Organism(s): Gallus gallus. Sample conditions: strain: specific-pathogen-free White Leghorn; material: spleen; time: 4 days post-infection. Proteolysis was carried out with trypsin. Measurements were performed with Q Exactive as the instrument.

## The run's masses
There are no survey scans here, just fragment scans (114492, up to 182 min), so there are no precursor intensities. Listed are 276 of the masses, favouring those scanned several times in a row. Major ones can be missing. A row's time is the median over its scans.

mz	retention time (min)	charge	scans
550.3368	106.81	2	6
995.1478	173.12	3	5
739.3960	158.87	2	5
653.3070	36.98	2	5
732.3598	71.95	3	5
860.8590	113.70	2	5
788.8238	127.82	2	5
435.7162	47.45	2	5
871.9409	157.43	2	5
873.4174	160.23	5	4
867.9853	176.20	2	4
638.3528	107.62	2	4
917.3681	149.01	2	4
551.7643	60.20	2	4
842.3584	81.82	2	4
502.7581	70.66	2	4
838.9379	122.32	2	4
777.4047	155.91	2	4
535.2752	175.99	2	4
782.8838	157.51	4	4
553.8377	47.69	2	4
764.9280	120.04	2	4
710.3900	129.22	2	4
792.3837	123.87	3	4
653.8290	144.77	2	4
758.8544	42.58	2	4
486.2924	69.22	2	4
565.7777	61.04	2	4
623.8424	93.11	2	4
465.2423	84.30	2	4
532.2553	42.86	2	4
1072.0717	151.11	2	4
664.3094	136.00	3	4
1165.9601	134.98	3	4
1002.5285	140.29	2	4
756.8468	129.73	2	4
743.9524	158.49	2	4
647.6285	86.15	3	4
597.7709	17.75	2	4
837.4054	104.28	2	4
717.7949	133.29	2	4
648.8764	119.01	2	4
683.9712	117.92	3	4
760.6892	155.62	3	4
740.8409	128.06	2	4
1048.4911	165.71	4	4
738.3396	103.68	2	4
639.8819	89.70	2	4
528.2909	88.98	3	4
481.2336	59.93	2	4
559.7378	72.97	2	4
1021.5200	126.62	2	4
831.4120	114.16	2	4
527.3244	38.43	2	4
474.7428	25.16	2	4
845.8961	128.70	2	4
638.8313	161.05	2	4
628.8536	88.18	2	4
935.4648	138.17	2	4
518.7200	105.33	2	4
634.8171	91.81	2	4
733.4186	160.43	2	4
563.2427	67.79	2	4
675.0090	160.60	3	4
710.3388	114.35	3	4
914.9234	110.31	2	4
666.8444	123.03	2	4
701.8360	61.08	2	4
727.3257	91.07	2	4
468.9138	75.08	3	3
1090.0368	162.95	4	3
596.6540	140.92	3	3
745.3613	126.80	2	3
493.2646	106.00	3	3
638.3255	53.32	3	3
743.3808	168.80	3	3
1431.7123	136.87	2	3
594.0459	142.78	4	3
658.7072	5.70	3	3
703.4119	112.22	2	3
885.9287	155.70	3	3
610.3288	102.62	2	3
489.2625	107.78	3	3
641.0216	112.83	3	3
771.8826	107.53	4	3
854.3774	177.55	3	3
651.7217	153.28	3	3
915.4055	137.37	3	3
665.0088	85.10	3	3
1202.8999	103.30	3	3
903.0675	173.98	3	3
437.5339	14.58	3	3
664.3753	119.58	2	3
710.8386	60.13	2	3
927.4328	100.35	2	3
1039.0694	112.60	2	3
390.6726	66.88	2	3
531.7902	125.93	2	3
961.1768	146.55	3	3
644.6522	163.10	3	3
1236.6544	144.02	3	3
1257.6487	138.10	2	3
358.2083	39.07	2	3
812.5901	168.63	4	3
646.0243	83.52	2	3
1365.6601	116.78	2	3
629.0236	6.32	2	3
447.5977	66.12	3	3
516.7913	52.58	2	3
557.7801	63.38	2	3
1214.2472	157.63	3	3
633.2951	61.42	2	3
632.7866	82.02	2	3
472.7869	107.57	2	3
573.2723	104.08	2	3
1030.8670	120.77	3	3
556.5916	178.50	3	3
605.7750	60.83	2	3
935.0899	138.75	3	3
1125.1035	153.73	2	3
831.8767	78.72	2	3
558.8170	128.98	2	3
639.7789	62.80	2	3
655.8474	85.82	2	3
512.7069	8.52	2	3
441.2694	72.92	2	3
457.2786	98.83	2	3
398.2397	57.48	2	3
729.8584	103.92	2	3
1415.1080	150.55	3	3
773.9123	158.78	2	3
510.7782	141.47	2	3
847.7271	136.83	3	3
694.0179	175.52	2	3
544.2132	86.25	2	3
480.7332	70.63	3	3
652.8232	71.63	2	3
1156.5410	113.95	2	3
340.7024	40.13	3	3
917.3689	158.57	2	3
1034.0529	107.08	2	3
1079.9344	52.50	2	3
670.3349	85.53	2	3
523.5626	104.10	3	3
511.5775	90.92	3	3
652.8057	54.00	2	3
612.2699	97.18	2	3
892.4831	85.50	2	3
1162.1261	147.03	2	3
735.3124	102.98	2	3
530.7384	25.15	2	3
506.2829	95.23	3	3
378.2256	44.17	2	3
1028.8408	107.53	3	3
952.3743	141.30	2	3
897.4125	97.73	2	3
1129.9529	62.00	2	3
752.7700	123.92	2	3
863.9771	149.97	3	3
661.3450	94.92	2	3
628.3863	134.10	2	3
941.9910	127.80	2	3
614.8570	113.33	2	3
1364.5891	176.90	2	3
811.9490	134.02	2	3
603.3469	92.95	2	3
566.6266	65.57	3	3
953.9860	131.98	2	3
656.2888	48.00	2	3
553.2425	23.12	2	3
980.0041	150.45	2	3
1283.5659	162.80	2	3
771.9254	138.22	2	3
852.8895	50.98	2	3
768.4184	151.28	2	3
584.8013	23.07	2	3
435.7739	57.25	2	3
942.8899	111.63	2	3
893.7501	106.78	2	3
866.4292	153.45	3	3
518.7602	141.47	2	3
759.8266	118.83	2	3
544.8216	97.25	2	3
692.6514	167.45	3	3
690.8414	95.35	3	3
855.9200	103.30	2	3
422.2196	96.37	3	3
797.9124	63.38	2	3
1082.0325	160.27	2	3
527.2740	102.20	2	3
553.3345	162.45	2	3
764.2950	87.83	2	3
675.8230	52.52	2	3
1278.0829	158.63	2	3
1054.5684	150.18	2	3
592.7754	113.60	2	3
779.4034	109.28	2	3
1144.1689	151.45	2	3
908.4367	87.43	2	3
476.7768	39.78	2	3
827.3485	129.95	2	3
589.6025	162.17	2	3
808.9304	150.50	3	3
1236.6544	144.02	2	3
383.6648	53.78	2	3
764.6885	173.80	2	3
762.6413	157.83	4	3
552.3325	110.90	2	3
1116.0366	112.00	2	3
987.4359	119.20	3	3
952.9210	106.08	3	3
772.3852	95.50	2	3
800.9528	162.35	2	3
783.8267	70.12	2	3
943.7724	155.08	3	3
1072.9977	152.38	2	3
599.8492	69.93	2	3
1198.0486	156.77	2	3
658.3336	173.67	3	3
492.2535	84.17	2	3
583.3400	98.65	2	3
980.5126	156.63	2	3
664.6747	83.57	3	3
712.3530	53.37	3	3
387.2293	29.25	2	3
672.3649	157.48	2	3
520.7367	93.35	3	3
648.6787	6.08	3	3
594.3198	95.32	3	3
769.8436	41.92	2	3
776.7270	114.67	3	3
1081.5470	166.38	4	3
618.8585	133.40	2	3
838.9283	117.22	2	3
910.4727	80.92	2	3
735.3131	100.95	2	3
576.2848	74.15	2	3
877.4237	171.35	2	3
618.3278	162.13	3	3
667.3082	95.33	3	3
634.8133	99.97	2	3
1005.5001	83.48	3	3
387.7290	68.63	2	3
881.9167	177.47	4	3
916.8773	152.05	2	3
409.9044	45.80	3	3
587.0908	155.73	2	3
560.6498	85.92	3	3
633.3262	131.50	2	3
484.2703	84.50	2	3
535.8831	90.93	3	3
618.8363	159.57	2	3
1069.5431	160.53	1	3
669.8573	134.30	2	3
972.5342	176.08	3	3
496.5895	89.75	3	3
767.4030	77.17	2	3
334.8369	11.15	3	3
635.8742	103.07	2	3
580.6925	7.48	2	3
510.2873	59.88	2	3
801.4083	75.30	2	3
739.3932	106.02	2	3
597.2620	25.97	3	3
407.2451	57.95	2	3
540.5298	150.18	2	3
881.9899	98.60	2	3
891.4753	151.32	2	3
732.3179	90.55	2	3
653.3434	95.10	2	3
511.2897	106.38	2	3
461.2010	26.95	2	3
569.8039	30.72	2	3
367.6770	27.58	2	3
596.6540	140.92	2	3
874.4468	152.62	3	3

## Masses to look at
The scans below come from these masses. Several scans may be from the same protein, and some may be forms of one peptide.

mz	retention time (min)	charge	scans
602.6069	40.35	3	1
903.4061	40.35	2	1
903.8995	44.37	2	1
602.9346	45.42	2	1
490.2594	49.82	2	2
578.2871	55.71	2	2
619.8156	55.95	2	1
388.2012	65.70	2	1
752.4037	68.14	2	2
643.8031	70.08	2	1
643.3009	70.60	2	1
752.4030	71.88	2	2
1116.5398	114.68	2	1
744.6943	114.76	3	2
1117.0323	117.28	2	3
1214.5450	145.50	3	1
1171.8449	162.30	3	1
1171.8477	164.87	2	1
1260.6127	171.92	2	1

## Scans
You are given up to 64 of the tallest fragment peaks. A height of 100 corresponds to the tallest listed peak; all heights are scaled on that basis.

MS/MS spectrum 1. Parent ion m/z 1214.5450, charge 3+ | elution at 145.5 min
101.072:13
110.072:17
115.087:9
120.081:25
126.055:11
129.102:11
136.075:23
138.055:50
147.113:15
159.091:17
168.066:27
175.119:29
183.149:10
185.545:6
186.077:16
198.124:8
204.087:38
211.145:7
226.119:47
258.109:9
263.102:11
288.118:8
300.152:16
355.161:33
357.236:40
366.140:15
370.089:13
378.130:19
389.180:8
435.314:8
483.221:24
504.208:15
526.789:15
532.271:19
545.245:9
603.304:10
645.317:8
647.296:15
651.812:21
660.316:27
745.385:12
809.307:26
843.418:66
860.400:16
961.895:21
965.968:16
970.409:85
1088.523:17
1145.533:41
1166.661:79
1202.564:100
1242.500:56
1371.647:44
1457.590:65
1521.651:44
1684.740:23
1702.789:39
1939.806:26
Proposed peptide: KDLPSGFDGWQAIDATPQEQSQGTFQC[Methylthio]GPC[Methylthio]PLK
Confidence in the match: 0.90
Protein: Protein-glutamine gamma-glutamyltransferase 4 (TGM4, A0A1D5P5P9)
Peaks accounted for: 101.072 immonium Q | 120.081 immonium F | 129.102 y1-H2O | 147.113 y1 | 159.091 immonium W | 226.119 b2-H2O | 288.118 int DAT | 300.152 int AID | 355.161 int PQE | 389.180 int PSGF | 504.208 int PSGFD | 603.304 y5 | 651.812 b12++ | 660.316 y6 | 745.385 b7 | 809.307 y7 | 860.400 b8 | 961.895 y17-NH3++ | 970.409 y17++ | 1242.500 y11 | 1457.590 y13 | 1702.789 b16 | 1939.806 y17

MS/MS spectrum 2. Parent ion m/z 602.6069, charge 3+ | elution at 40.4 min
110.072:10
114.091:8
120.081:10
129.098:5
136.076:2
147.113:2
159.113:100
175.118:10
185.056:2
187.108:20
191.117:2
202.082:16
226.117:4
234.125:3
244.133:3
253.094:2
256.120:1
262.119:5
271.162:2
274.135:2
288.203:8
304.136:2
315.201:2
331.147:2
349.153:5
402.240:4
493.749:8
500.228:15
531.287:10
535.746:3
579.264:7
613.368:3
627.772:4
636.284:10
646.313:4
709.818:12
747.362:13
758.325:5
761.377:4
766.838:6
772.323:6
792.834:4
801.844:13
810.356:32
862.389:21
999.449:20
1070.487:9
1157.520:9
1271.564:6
Proposed peptide: SVSNFNSAHDTDENLR
Confidence in the match: 0.99
Protein: Protein-glutamine gamma-glutamyltransferase 4 (TGM4, A0A1D5P5P9)
Peaks accounted for: 110.072 immonium H | 120.081 immonium F | 159.113 a2 | 175.118 y1 | 187.108 b2 | 202.082 int SN | 234.125 int NF-CO | 253.094 int HD | 262.119 int NF | 288.203 y2 | 349.153 int SNF | 500.228 y8++ | 531.287 y4 | 535.746 y9++ | 579.264 y10++ | 627.772 y11-NH3++ | 636.284 y11++ | 646.313 y5 | 709.818 y12++ | 747.362 y6 | 758.325 y13-NH3++ | 766.838 y13++ | 801.844 y14-NH3++ | 810.356 y14++ | 862.389 y7 | 999.449 y8 | 1070.487 y9 | 1157.520 y10 | 1271.564 y11

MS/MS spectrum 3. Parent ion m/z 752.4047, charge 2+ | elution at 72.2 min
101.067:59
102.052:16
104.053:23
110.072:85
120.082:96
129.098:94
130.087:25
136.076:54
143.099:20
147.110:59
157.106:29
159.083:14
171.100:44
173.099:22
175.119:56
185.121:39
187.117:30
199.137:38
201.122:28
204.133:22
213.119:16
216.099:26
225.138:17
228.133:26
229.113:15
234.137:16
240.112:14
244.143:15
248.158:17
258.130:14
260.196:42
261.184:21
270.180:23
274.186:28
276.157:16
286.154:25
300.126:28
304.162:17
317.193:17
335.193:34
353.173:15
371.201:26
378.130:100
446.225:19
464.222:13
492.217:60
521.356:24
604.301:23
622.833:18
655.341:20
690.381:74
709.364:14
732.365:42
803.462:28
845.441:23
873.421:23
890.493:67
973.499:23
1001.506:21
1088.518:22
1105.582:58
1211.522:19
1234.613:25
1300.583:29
Proposed peptide: LGVESQSIGANISTK
Confidence in the match: 0.99
Protein: Protein-glutamine gamma-glutamyltransferase 4 (TGM4, A0A1D5P5P9)
Peaks accounted for: 130.087 y1-NH3 | 147.110 y1 | 248.158 y2 | 270.180 b3 | 335.193 y3 | 690.381 y7 | 803.462 y8 | 890.493 y9 | 1001.506 y10-NH3 | 1105.582 y11 | 1234.613 y12

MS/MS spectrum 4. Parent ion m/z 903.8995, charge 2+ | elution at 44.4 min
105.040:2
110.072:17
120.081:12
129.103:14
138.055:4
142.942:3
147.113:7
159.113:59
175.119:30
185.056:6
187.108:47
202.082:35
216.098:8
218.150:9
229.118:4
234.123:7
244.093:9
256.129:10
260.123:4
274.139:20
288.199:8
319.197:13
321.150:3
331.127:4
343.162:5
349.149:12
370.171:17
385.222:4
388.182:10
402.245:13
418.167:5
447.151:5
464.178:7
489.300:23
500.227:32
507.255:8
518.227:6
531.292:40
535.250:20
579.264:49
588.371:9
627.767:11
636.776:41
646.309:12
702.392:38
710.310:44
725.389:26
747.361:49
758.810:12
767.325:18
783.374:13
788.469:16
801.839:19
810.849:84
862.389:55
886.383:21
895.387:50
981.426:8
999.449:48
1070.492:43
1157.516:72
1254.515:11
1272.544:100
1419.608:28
Relative to scan 2, the neutral mass is about 0.99 Da heavier. The peaks in common include scan 2's y5, y6, y7, y8, y8++, y9, y10 and y10++. Moved by the same mass, divided by the ion's charge: that scan's y11 to 1272.544, y11++ to 636.776, y12++ to 710.310, y13++ to 767.325, y14++ to 810.849.
Proposed peptide: SVSNFN[Deamidated]SAHDTDENLR
Confidence in the match: 0.99
Protein: Protein-glutamine gamma-glutamyltransferase 4 (TGM4, A0A1D5P5P9)
Peaks accounted for: 110.072 immonium H | 120.081 immonium F | 159.113 a2 | 175.119 y1 | 187.108 b2 | 202.082 int SN | 216.098 int EN-CO | 244.093 int EN | 256.129 b3-H2O | 274.139 b3 | 288.199 y2 | 349.149 int SNF | 370.171 b4-H2O | 385.222 y3-NH3 | 388.182 b4 | 402.245 y3 | 464.178 int SNFN[Deamidated] | 500.227 y8++ | 507.255 a5 | 518.227 b5-NH3 | 531.292 y4 | 535.250 b5 | 579.264 y10++ | 627.767 y11-H2O++ | 636.776 y11++ | 646.309 y5 | 710.310 y12++ | 747.361 y6 | 758.810 y13-NH3++ | 767.325 y13++ | 801.839 y14-H2O++ | 810.849 y14++ | 862.389 y7 | 895.387 precursor-NH3++ | 999.449 y8 | 1070.492 y9 | 1157.516 y10 | 1272.544 y11 | 1419.608 y12

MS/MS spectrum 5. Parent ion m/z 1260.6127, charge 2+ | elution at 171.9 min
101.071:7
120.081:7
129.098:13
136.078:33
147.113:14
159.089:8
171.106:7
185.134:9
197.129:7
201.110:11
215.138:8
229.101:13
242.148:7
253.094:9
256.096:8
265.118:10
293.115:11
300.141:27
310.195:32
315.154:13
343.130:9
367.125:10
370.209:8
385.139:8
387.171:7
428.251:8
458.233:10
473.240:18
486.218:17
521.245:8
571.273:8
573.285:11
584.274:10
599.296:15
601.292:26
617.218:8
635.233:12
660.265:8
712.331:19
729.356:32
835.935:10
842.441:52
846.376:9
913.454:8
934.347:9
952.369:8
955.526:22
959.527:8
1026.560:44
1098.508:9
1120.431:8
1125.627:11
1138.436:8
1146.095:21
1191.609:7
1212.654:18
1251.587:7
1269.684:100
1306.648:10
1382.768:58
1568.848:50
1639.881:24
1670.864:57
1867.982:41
Proposed peptide: YEN[Deamidated]GTSPMAWIGSVAILQQYYK
Confidence in the match: 0.95
Protein: Protein-glutamine gamma-glutamyltransferase 4 (TGM4, A0A1D5P5P9)
Peaks accounted for: 101.071 immonium Q | 136.078 immonium Y | 147.113 y1 | 159.089 immonium W | 229.101 int PM | 242.148 int LQ | 265.118 a2 | 293.115 b2 | 370.209 int LQQ | 387.171 int SPMA | 473.240 y3 | 486.218 int PMAW | 584.274 y4-NH3 | 601.292 y4 | 635.233 b6-H2O | 712.331 y5-NH3 | 729.356 y5 | 842.441 y6 | 952.369 b9 | 955.526 y7 | 1026.560 y8 | 1120.431 b10-H2O | 1125.627 y9 | 1212.654 y10 | 1269.684 y11 | 1382.768 y12 | 1568.848 y13 | 1639.881 y14 | 1867.982 y16

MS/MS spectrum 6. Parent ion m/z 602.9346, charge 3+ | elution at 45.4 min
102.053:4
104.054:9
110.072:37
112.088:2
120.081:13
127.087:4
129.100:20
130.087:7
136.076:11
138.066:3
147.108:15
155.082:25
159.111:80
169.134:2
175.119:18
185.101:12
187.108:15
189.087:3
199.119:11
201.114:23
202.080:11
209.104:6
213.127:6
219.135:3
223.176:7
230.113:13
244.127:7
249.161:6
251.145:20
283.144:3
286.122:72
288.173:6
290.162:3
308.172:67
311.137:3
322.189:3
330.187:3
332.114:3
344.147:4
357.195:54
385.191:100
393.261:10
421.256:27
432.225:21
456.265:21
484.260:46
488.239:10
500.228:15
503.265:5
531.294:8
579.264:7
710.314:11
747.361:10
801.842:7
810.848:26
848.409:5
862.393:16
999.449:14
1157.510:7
The same neutral mass as scan 4, in a different charge state. The peaks in common include that scan's y6, y7, y8, y8++, y10, y10++, y12++ and y14++.
Proposed peptide: SVSNFN[Deamidated]SAHDTDENLR
Confidence in the match: 0.75
Next best: something else (prob. 0.25)
Protein: Protein-glutamine gamma-glutamyltransferase 4 (TGM4, A0A1D5P5P9), if the peptide is right
Peaks accounted for: 110.072 immonium H | 112.088 immonium R-NH3 | 120.081 immonium F | 159.111 a2 | 175.119 y1 | 187.108 b2 | 500.228 y8++ | 531.294 y4 | 579.264 y10++ | 710.314 y12++ | 747.361 y6 | 801.842 y14-H2O++ | 810.848 y14++ | 862.393 y7 | 999.449 y8 | 1157.510 y10

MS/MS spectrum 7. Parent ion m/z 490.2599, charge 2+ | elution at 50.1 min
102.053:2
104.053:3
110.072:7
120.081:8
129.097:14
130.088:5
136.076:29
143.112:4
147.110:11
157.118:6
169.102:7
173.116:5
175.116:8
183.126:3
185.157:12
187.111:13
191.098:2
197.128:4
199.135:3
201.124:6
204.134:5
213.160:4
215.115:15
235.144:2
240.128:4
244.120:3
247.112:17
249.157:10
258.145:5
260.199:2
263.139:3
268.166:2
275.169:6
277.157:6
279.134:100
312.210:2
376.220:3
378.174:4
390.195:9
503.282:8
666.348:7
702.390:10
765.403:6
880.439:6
Proposed peptide: VDVYLNEK
Confidence in the match: 0.99
Protein: Protein-glutamine gamma-glutamyltransferase 4 (TGM4, A0A1D5P5P9)
Peaks accounted for: 102.053 immonium E | 130.088 y1-NH3 | 136.076 immonium Y | 147.110 y1 | 187.111 a2 | 258.145 y2-H2O | 376.220 int VYL | 390.195 y3 | 503.282 y4 | 666.348 y5 | 765.403 y6 | 880.439 y7

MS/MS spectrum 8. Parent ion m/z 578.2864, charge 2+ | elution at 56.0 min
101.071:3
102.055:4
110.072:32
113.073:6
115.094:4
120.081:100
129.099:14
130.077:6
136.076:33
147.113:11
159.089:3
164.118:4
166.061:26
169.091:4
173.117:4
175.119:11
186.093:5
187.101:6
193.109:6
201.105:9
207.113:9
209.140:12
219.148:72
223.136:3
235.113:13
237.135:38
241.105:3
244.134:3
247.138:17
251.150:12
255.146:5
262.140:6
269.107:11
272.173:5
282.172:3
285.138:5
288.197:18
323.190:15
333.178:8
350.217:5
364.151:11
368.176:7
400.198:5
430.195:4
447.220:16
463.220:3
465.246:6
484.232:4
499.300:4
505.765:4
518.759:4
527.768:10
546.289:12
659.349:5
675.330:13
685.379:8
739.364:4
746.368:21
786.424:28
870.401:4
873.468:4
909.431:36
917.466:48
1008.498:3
Proposed peptide: FVYAEVNADK
Confidence in the match: 0.99
Protein: Protein-glutamine gamma-glutamyltransferase 4 (TGM4, A0A1D5P5P9)
Peaks accounted for: 102.055 immonium E | 120.081 immonium F | 136.076 immonium Y | 147.113 y1 | 219.148 a2 | 262.140 y2 | 333.178 y3 | 364.151 int YAE | 430.195 y4-NH3 | 447.220 y4 | 463.220 int VYAE | 546.289 y5 | 675.330 y6 | 746.368 y7 | 909.431 y8 | 1008.498 y9

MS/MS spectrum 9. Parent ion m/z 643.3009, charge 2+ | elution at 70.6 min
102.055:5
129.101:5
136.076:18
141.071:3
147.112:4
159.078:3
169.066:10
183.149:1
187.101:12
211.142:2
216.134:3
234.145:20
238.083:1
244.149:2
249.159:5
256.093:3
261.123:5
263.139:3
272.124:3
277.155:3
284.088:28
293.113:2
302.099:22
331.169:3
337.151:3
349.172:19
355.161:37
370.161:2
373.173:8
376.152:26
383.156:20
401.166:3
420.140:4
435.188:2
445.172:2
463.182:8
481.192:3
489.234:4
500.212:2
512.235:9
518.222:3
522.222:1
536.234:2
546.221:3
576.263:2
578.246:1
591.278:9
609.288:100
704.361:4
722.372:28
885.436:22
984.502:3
Proposed peptide: EGDVYLPYDSK
Confidence in the match: 0.99
Protein: Protein-glutamine gamma-glutamyltransferase 4 (TGM4, A0A1D5P5P9)
Peaks accounted for: 102.055 a1 | 129.101 y1-H2O | 136.076 immonium Y | 147.112 y1 | 159.078 a2 | 183.149 int LP-CO | 211.142 int LP | 216.134 y2-H2O | 234.145 y2 | 249.159 int YL-CO | 261.123 int PY | 263.139 int VY | 272.124 int GDV | 277.155 int YL | 284.088 b3-H2O | 302.099 b3 | 349.172 y3 | 373.173 a4 | 376.152 int PYD | 383.156 b4-H2O | 401.166 b4 | 435.188 int GDVY | 463.182 int PYDS | 489.234 int LPYD | 512.235 y4 | 546.221 b5-H2O | 591.278 y5-H2O | 609.288 y5 | 704.361 y6-H2O | 722.372 y6 | 885.436 y7 | 984.502 y8

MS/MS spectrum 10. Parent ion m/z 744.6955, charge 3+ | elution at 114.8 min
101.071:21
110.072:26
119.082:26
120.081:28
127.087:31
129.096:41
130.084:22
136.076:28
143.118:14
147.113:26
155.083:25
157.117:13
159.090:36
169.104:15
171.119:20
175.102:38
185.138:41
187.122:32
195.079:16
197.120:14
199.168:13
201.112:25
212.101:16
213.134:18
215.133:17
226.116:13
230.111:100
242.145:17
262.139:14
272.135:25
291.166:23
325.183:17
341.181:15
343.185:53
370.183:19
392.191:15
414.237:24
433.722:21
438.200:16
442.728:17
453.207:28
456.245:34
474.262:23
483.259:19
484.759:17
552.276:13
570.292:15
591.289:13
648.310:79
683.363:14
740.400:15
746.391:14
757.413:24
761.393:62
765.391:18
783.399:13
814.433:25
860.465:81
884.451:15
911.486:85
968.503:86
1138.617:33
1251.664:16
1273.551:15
Proposed peptide: AMSALVNANDDNGVVLGNWSGK
Confidence in the match: 0.90
Protein: Protein-glutamine gamma-glutamyltransferase 4 (TGM4, A0A1D5P5P9)
Peaks accounted for: 130.084 y1-NH3 | 147.113 y1 | 159.090 immonium W | 291.166 y3 | 591.289 y5 | 648.310 y6 | 761.393 y7 | 860.465 y8 | 1273.551 b13

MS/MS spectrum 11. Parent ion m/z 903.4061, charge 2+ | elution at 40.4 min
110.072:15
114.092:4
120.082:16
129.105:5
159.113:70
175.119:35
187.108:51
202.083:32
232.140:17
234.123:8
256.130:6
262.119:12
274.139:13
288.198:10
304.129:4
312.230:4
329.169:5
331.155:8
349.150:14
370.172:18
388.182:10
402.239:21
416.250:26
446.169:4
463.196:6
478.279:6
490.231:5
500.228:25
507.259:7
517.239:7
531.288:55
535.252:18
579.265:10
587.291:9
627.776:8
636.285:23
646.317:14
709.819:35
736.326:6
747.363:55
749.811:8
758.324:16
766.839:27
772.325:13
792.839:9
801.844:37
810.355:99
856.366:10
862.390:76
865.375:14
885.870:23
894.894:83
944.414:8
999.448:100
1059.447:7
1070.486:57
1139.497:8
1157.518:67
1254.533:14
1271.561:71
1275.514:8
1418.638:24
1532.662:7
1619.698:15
Same neutral mass as scan 2, in a different charge state and at about the same time. Recurring here: that scan's y9, y10, y10++, y11, y11++, y12++, y13++ and y14++.
Proposed peptide: SVSNFNSAHDTDENLR
Confidence in the match: 0.99
Protein: Protein-glutamine gamma-glutamyltransferase 4 (TGM4, A0A1D5P5P9)
Peaks accounted for: 110.072 immonium H | 120.082 immonium F | 159.113 a2 | 175.119 y1 | 187.108 b2 | 202.083 int SN | 234.123 int NF-CO | 256.130 b3-H2O | 262.119 int NF | 274.139 b3 | 349.150 int SNF | 370.172 b4-H2O | 388.182 b4 | 463.196 int SNFN | 500.228 y8++ | 507.259 a5 | 517.239 b5-H2O | 531.288 y4 | 535.252 b5 | 579.265 y10++ | 627.776 y11-NH3++ | 636.285 y11++ | 646.317 y5 | 709.819 y12++ | 736.326 b7 | 747.363 y6 | 758.324 y13-NH3++ | 766.839 y13++ | 801.844 y14-NH3++ | 810.355 y14++ | 862.390 y7 | 894.894 precursor-NH3++ | 944.414 b9 | 999.448 y8 | 1059.447 b10 | 1070.486 y9 | 1139.497 y10-H2O | 1157.518 y10 | 1254.533 y11-NH3 | 1271.561 y11 | 1275.514 b12 | 1418.638 y12 | 1532.662 y13 | 1619.698 y14

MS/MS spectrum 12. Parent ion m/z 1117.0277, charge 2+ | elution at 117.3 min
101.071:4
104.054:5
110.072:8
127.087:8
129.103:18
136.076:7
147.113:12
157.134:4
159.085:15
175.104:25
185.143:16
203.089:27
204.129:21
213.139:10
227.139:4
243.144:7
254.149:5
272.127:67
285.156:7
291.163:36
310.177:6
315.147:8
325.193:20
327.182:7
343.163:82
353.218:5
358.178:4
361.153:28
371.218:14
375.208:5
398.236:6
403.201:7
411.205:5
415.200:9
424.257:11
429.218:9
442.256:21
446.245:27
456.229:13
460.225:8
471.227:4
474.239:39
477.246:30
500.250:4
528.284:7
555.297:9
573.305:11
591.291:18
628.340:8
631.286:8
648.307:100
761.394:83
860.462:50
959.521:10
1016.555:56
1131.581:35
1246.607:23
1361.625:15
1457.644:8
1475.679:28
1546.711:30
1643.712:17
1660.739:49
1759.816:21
Relative to scan 10, this peptide measures about 0.98 Da heavier. Recurring here: scan 10's y1, y3, y5, y6, y7 and y8.
Proposed peptide: AMSALVNANDDN[Deamidated]GVVLGNWSGK
Confidence in the match: 0.99
Protein: Protein-glutamine gamma-glutamyltransferase 4 (TGM4, A0A1D5P5P9)
Peaks accounted for: 104.054 immonium M | 129.103 y1-H2O | 147.113 y1 | 285.156 int VNA | 291.163 y3 | 361.153 b4 | 403.201 int MSAL | 446.245 a5 | 456.229 b5-H2O | 460.225 y4-NH3 | 474.239 b5 | 477.246 y4 | 555.297 b6-H2O | 573.305 b6 | 591.291 y5 | 631.286 y6-NH3 | 648.307 y6 | 761.394 y7 | 860.462 y8 | 959.521 y9 | 1016.555 y10 | 1131.581 y11 | 1246.607 y12 | 1361.625 y13 | 1457.644 y14-H2O | 1475.679 y14 | 1546.711 y15 | 1643.712 y16-NH3 | 1660.739 y16 | 1759.816 y17

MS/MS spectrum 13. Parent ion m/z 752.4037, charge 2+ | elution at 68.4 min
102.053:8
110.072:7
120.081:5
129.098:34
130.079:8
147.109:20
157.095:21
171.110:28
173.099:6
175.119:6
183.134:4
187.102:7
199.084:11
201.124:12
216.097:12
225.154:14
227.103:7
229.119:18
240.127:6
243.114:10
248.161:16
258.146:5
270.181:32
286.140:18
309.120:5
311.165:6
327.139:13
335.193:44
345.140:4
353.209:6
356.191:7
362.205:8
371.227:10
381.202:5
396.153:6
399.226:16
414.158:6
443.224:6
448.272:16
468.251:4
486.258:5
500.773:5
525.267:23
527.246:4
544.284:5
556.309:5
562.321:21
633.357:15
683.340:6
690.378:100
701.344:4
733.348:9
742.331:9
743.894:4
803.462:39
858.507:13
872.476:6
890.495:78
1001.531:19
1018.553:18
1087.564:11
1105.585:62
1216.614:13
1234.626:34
The same precursor as scan 3, but 4 min earlier. Shared peaks include scan 3's b3, y2, y3, y7, y8, y9, y11 and y12.
Proposed peptide: LGVESQSIGANISTK
Confidence in the match: 0.99
Protein: Protein-glutamine gamma-glutamyltransferase 4 (TGM4, A0A1D5P5P9)
Peaks accounted for: 157.095 int GV | 171.110 b2 | 201.124 int SI | 216.097 int SQ | 229.119 int VE | 248.161 y2 | 258.146 int SIG | 270.181 b3 | 286.140 int GVE | 335.193 y3 | 345.140 int ESQ | 356.191 int IGAN | 371.227 a4 | 399.226 b4 | 448.272 y4 | 486.258 b5 | 500.773 y10-H2O++ | 562.321 y5 | 633.357 y6 | 683.340 b7-H2O | 690.378 y7 | 701.344 b7 | 743.894 precursor-NH3++ | 803.462 y8 | 872.476 y9-H2O | 890.495 y9 | 1001.531 y10-NH3 | 1018.553 y10 | 1105.585 y11 | 1216.614 y12-H2O | 1234.626 y12

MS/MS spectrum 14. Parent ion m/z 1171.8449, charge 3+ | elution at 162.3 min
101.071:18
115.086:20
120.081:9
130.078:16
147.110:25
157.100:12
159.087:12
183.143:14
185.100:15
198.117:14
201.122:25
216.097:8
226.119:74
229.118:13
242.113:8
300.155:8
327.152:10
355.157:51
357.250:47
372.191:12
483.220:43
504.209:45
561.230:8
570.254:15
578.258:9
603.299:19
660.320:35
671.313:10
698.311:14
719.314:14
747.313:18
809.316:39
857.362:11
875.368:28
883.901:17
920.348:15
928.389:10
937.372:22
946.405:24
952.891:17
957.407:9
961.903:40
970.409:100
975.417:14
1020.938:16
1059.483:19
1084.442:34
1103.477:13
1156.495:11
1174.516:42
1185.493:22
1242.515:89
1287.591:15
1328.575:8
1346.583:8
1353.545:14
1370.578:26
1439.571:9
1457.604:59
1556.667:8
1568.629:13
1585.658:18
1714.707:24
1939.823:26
Against scan 1, the neutral mass is about 128.10 Da lighter. Recurring here: scan 1's y5, y6, y7, y11, y13, y17 and y17++.
Proposed peptide: DLPSGFDGWQAIDATPQEQSQGTFQC[Methylthio]GPC[Methylthio]PLK
Confidence in the match: 0.99
Protein: Protein-glutamine gamma-glutamyltransferase 4 (TGM4, A0A1D5P5P9)
Peaks accounted for: 101.071 immonium Q | 120.081 immonium F | 201.122 a2 | 216.097 int QS | 226.119 int PQ | 229.118 b2 | 242.113 int PSG | 300.155 int AID | 357.250 y3 | 483.220 int PQEQ | 504.209 int PSGFD | 561.230 int PSGFDG | 570.254 int PQEQS | 603.299 y5 | 660.320 y6 | 698.311 int PQEQSQ | 809.316 y7 | 920.348 y8-NH3 | 937.372 y8 | 957.407 b9-H2O | 961.903 y17-NH3++ | 970.409 y17++ | 975.417 b9 | 1020.938 y18++ | 1084.442 y9 | 1103.477 b10 | 1156.495 b11-H2O | 1174.516 b11 | 1185.493 y10 | 1242.515 y11 | 1287.591 b12 | 1353.545 y12-NH3 | 1370.578 y12 | 1457.604 y13 | 1568.629 y14-NH3 | 1585.658 y14 | 1714.707 y15 | 1939.823 y17

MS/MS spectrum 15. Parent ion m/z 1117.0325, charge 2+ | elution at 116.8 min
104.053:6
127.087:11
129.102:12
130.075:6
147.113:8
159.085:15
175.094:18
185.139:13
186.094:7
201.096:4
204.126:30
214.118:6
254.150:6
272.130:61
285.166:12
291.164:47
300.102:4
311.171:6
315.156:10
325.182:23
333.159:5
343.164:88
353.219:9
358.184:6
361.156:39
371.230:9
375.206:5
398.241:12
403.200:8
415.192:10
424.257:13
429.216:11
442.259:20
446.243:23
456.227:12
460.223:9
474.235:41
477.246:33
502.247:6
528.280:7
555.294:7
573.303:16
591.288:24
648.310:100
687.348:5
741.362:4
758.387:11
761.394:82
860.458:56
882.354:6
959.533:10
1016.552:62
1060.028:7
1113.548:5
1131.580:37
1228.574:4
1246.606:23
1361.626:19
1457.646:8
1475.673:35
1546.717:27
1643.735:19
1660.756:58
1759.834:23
The same precursor as scan 12. Recurring here: that scan's y10, y11, y12, y13, y14, y15, y16 and y17.
Proposed peptide: AMSALVNANDDN[Deamidated]GVVLGNWSGK
Confidence in the match: 0.99
Protein: Protein-glutamine gamma-glutamyltransferase 4 (TGM4, A0A1D5P5P9)
Peaks accounted for: 104.053 immonium M | 129.102 y1-H2O | 147.113 y1 | 214.118 int VN | 291.164 y3 | 333.159 a4 | 361.156 b4 | 371.230 int SALV | 398.241 int ALVN | 403.200 int MSAL | 446.243 a5 | 456.227 b5-H2O | 460.223 y4-NH3 | 474.235 b5 | 477.246 y4 | 555.294 b6-H2O | 573.303 b6 | 591.288 y5 | 648.310 y6 | 687.348 b7 | 741.362 b8-NH3 | 758.387 b8 | 761.394 y7 | 860.458 y8 | 959.533 y9 | 1016.552 y10 | 1131.580 y11 | 1246.606 y12 | 1361.626 y13 | 1475.673 y14 | 1546.717 y15 | 1643.735 y16-NH3 | 1660.756 y16 | 1759.834 y17

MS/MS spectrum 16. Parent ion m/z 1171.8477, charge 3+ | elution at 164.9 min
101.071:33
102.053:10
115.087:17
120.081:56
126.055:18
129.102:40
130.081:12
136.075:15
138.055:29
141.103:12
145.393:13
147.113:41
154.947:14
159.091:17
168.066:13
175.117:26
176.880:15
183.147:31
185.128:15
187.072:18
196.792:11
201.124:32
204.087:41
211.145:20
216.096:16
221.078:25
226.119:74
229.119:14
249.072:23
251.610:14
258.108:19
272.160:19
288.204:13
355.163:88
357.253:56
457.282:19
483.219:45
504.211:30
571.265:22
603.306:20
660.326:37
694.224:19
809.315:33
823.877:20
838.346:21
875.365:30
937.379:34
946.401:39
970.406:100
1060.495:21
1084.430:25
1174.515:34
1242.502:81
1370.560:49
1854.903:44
The same precursor as scan 14, but 3 min later. Shared peaks include that scan's y5, y6, y7, y8, y9, y11, y12 and y17++.
Proposed peptide: DLPSGFDGWQAIDATPQEQSQGTFQC[Methylthio]GPC[Methylthio]PLK
Confidence in the match: 0.90
Protein: Protein-glutamine gamma-glutamyltransferase 4 (TGM4, A0A1D5P5P9)
Peaks accounted for: 101.071 immonium Q | 120.081 immonium F | 129.102 y1-H2O | 147.113 y1 | 159.091 immonium W | 201.124 a2 | 229.119 b2 | 355.163 int PQE | 357.253 y3 | 483.219 int PQEQ | 504.211 int PSGFD | 603.306 y5 | 660.326 y6 | 809.315 y7 | 937.379 y8 | 970.406 y17++ | 1084.430 y9 | 1174.515 b11 | 1242.502 y11 | 1370.560 y12

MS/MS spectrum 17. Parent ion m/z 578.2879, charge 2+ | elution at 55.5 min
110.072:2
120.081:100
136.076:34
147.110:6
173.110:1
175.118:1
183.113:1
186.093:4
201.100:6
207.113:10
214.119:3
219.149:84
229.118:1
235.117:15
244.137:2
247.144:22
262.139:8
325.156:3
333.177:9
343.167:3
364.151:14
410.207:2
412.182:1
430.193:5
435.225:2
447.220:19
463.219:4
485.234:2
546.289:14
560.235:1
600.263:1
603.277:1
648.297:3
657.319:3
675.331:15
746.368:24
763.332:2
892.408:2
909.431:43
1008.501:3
Same precursor as scan 8. Shared peaks include that scan's y2, y3, y4, y5, y6, y7, y8 and y9.
Proposed peptide: FVYAEVNADK
Confidence in the match: 0.99
Protein: Protein-glutamine gamma-glutamyltransferase 4 (TGM4, A0A1D5P5P9)
Peaks accounted for: 120.081 immonium F | 136.076 immonium Y | 147.110 y1 | 214.119 int VN | 219.149 a2 | 229.118 int EV | 247.144 b2 | 262.139 y2 | 333.177 y3 | 364.151 int YAE | 410.207 b3 | 430.193 y4-NH3 | 447.220 y4 | 463.219 int VYAE | 546.289 y5 | 657.319 y6-H2O | 675.331 y6 | 746.368 y7 | 892.408 y8-NH3 | 909.431 y8 | 1008.501 y9

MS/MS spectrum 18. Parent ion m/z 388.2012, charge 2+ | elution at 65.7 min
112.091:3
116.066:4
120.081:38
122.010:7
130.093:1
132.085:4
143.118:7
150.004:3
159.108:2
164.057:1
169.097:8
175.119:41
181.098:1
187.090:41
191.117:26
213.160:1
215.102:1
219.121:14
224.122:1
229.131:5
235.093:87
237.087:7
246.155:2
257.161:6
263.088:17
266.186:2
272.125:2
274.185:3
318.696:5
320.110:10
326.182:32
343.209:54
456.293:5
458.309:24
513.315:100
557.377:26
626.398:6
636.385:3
Proposed peptide: C[Methylthio]LGIPAR
Confidence in the match: 0.99
Protein: Protein-glutamine gamma-glutamyltransferase 4 (TGM4, A0A1D5P5P9)
Peaks accounted for: 122.010 a1 | 169.097 int PA | 175.119 y1 | 229.131 y2-NH3 | 235.093 a2 | 246.155 y2 | 257.161 y5++ | 263.088 b2 | 320.110 b3 | 326.182 y3-NH3 | 343.209 y3 | 456.293 y4 | 513.315 y5 | 626.398 y6

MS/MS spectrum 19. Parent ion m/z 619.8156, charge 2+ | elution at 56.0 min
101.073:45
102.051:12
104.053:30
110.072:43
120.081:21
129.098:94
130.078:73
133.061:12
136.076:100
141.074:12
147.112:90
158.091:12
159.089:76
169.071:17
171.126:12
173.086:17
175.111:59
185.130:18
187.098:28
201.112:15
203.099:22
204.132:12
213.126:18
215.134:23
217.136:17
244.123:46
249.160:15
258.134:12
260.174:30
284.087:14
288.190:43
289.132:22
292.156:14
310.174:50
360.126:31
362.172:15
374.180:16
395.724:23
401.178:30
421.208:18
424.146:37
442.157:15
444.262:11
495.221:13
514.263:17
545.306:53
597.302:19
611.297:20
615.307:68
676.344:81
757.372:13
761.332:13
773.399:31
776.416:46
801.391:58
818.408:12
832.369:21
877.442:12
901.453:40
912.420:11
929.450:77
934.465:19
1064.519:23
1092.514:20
Proposed peptide: REDITWQYK
Confidence in the match: 0.90
Protein: Protein-glutamine gamma-glutamyltransferase 4 (TGM4, A0A1D5P5P9)
Peaks accounted for: 101.073 immonium Q | 136.076 immonium Y | 147.112 y1 | 159.089 immonium W | 310.174 y2 | 401.178 b3 | 421.208 y3-NH3 | 514.263 b4 | 597.302 b5-H2O | 611.297 precursor-NH3++ | 615.307 b5 | 773.399 a6 | 801.391 b6 | 901.453 a7 | 912.420 b7-NH3 | 929.450 b7 | 1064.519 a8 | 1092.514 b8

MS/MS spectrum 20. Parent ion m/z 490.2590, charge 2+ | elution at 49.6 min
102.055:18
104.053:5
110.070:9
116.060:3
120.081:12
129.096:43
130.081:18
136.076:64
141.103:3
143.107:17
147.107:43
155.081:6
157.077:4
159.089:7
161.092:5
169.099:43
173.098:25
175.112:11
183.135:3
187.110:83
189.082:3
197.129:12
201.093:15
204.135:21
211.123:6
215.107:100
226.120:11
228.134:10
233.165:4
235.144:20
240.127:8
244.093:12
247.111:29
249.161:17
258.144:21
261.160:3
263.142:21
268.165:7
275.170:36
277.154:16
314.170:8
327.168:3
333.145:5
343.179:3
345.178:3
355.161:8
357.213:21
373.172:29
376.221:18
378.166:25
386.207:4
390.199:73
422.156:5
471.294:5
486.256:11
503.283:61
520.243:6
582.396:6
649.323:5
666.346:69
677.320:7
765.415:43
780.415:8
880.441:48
The same precursor as scan 7. The peaks in common include scan 7's y3, y4, y5, y6 and y7.
Proposed peptide: VDVYLNEK
Confidence in the match: 0.99
Protein: Protein-glutamine gamma-glutamyltransferase 4 (TGM4, A0A1D5P5P9)
Peaks accounted for: 102.055 immonium E | 136.076 immonium Y | 187.110 a2 | 228.134 int LN | 244.093 int NE | 249.161 int YL-CO | 258.144 y2-H2O | 277.154 int YL | 314.170 b3 | 373.172 y3-NH3 | 376.221 int VYL | 378.166 int DVY | 390.199 y3 | 486.256 y4-NH3 | 503.283 y4 | 520.243 int YLNE | 649.323 y5-NH3 | 666.346 y5 | 765.415 y6 | 880.441 y7

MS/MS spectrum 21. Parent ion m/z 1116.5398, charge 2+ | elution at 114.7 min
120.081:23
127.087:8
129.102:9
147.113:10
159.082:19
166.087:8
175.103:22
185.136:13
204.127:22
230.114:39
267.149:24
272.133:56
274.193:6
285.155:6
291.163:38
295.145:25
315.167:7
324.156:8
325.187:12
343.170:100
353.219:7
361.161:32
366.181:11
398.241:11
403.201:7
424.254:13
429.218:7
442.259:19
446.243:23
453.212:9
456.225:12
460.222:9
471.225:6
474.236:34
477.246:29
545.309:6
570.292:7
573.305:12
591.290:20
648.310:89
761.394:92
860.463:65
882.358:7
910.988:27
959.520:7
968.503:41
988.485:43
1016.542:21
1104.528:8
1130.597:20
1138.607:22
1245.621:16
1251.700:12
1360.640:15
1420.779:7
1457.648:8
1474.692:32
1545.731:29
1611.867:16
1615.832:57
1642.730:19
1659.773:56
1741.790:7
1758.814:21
Same neutral mass as scan 10, in a different charge state and at about the same time. Recurring here: that scan's y1, y3, y5, y6, y7 and y8.
Proposed peptide: AMSALVNANDDNGVVLGNWSGK
Confidence in the match: 0.99
Protein: Protein-glutamine gamma-glutamyltransferase 4 (TGM4, A0A1D5P5P9)
Peaks accounted for: 129.102 y1-H2O | 147.113 y1 | 285.155 int VNA | 291.163 y3 | 398.241 int ALVN | 403.201 int MSAL | 446.243 a5 | 456.225 b5-H2O | 460.222 y4-NH3 | 474.236 b5 | 477.246 y4 | 545.309 a6 | 573.305 b6 | 591.290 y5 | 648.310 y6 | 761.394 y7 | 860.463 y8 | 959.520 y9 | 1016.542 y10 | 1130.597 y11 | 1245.621 y12 | 1360.640 y13 | 1457.648 y14-NH3 | 1474.692 y14 | 1545.731 y15 | 1642.730 y16-NH3 | 1659.773 y16

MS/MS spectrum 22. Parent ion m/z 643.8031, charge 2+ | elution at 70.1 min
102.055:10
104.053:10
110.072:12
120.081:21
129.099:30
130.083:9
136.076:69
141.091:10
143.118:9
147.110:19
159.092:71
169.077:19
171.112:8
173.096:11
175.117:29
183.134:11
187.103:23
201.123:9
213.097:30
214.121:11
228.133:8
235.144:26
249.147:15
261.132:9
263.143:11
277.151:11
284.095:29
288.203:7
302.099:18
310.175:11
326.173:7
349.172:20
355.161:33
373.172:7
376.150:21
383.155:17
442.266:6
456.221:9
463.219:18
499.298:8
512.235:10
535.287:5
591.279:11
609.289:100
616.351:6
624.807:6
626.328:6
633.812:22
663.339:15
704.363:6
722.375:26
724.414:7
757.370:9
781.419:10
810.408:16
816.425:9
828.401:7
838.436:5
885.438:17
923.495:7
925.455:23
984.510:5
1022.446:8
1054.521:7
Proposed peptide: EGDVYLPYDSK picked at isotope +1
Confidence in the match: 0.99
Protein: Protein-glutamine gamma-glutamyltransferase 4 (TGM4, A0A1D5P5P9)
Peaks accounted for: 102.055 a1 | 136.076 immonium Y | 147.110 y1 | 302.099 b3 | 349.172 y3 | 376.150 int PYD | 383.155 b4-H2O | 512.235 y4 | 591.279 y5-H2O | 609.289 y5 | 704.363 y6-H2O | 722.375 y6 | 885.438 y7 | 984.510 y8

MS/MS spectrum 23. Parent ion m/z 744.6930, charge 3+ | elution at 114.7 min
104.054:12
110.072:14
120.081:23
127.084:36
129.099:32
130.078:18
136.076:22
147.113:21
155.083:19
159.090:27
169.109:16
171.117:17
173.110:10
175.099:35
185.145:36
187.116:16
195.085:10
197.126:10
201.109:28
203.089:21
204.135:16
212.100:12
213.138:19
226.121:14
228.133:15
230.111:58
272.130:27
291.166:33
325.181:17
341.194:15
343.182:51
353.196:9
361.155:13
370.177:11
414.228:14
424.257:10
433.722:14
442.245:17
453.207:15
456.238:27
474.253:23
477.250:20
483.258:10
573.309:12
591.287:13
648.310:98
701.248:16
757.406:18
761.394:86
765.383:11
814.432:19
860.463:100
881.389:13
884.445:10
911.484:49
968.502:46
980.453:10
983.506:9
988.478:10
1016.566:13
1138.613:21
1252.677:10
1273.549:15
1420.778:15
Same precursor as scan 10 and at about the same time. Shared peaks include that scan's b13, y1, y3, y5, y6, y7 and y8.
Proposed peptide: AMSALVNANDDNGVVLGNWSGK
Confidence in the match: 0.99
Protein: Protein-glutamine gamma-glutamyltransferase 4 (TGM4, A0A1D5P5P9)
Peaks accounted for: 104.054 immonium M | 147.113 y1 | 159.090 immonium W | 204.135 y2 | 291.166 y3 | 361.155 b4 | 477.250 y4 | 573.309 b6 | 591.287 y5 | 648.310 y6 | 761.394 y7 | 860.463 y8 | 1016.566 y10 | 1273.549 b13

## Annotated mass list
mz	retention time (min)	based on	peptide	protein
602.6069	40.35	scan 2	SVSNFNSAHDTDENLR	TGM4
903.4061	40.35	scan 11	SVSNFNSAHDTDENLR	TGM4
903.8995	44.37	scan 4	SVSNFN[Deamidated]SAHDTDENLR	TGM4
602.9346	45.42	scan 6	SVSNFN[Deamidated]SAHDTDENLR (uncertain)	TGM4, if the peptide is right
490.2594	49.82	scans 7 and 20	VDVYLNEK	TGM4
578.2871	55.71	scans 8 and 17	FVYAEVNADK	TGM4
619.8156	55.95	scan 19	REDITWQYK	TGM4
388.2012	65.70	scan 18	C[Methylthio]LGIPAR	TGM4
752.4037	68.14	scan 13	LGVESQSIGANISTK	TGM4
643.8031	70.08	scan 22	EGDVYLPYDSK picked at isotope +1	TGM4
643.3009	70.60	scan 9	EGDVYLPYDSK	TGM4
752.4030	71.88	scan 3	LGVESQSIGANISTK	TGM4
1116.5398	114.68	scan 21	AMSALVNANDDNGVVLGNWSGK	TGM4
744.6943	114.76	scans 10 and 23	AMSALVNANDDNGVVLGNWSGK	TGM4
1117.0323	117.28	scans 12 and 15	AMSALVNANDDN[Deamidated]GVVLGNWSGK	TGM4
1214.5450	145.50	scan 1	KDLPSGFDGWQAIDATPQEQSQGTFQC[Methylthio]GPC[Methylthio]PLK	TGM4
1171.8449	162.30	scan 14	DLPSGFDGWQAIDATPQEQSQGTFQC[Methylthio]GPC[Methylthio]PLK	TGM4
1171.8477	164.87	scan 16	DLPSGFDGWQAIDATPQEQSQGTFQC[Methylthio]GPC[Methylthio]PLK	TGM4
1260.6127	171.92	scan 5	YEN[Deamidated]GTSPMAWIGSVAILQQYYK	TGM4

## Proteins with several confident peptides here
- Scans 1, 2, 3, 4, 5, 7, 8, 9, 10, 11, 12, 13, 14, 15, 16, 17, 18, 19, 20, 21, 22 and 23: 11 peptides of Protein-glutamine gamma-glutamyltransferase 4 (TGM4, A0A1D5P5P9). These scans cover residues 214-257, 280-310, 336-368, 372-392, 409-423 and 430-438 of its 709 residues. Scan 6 may belong here too.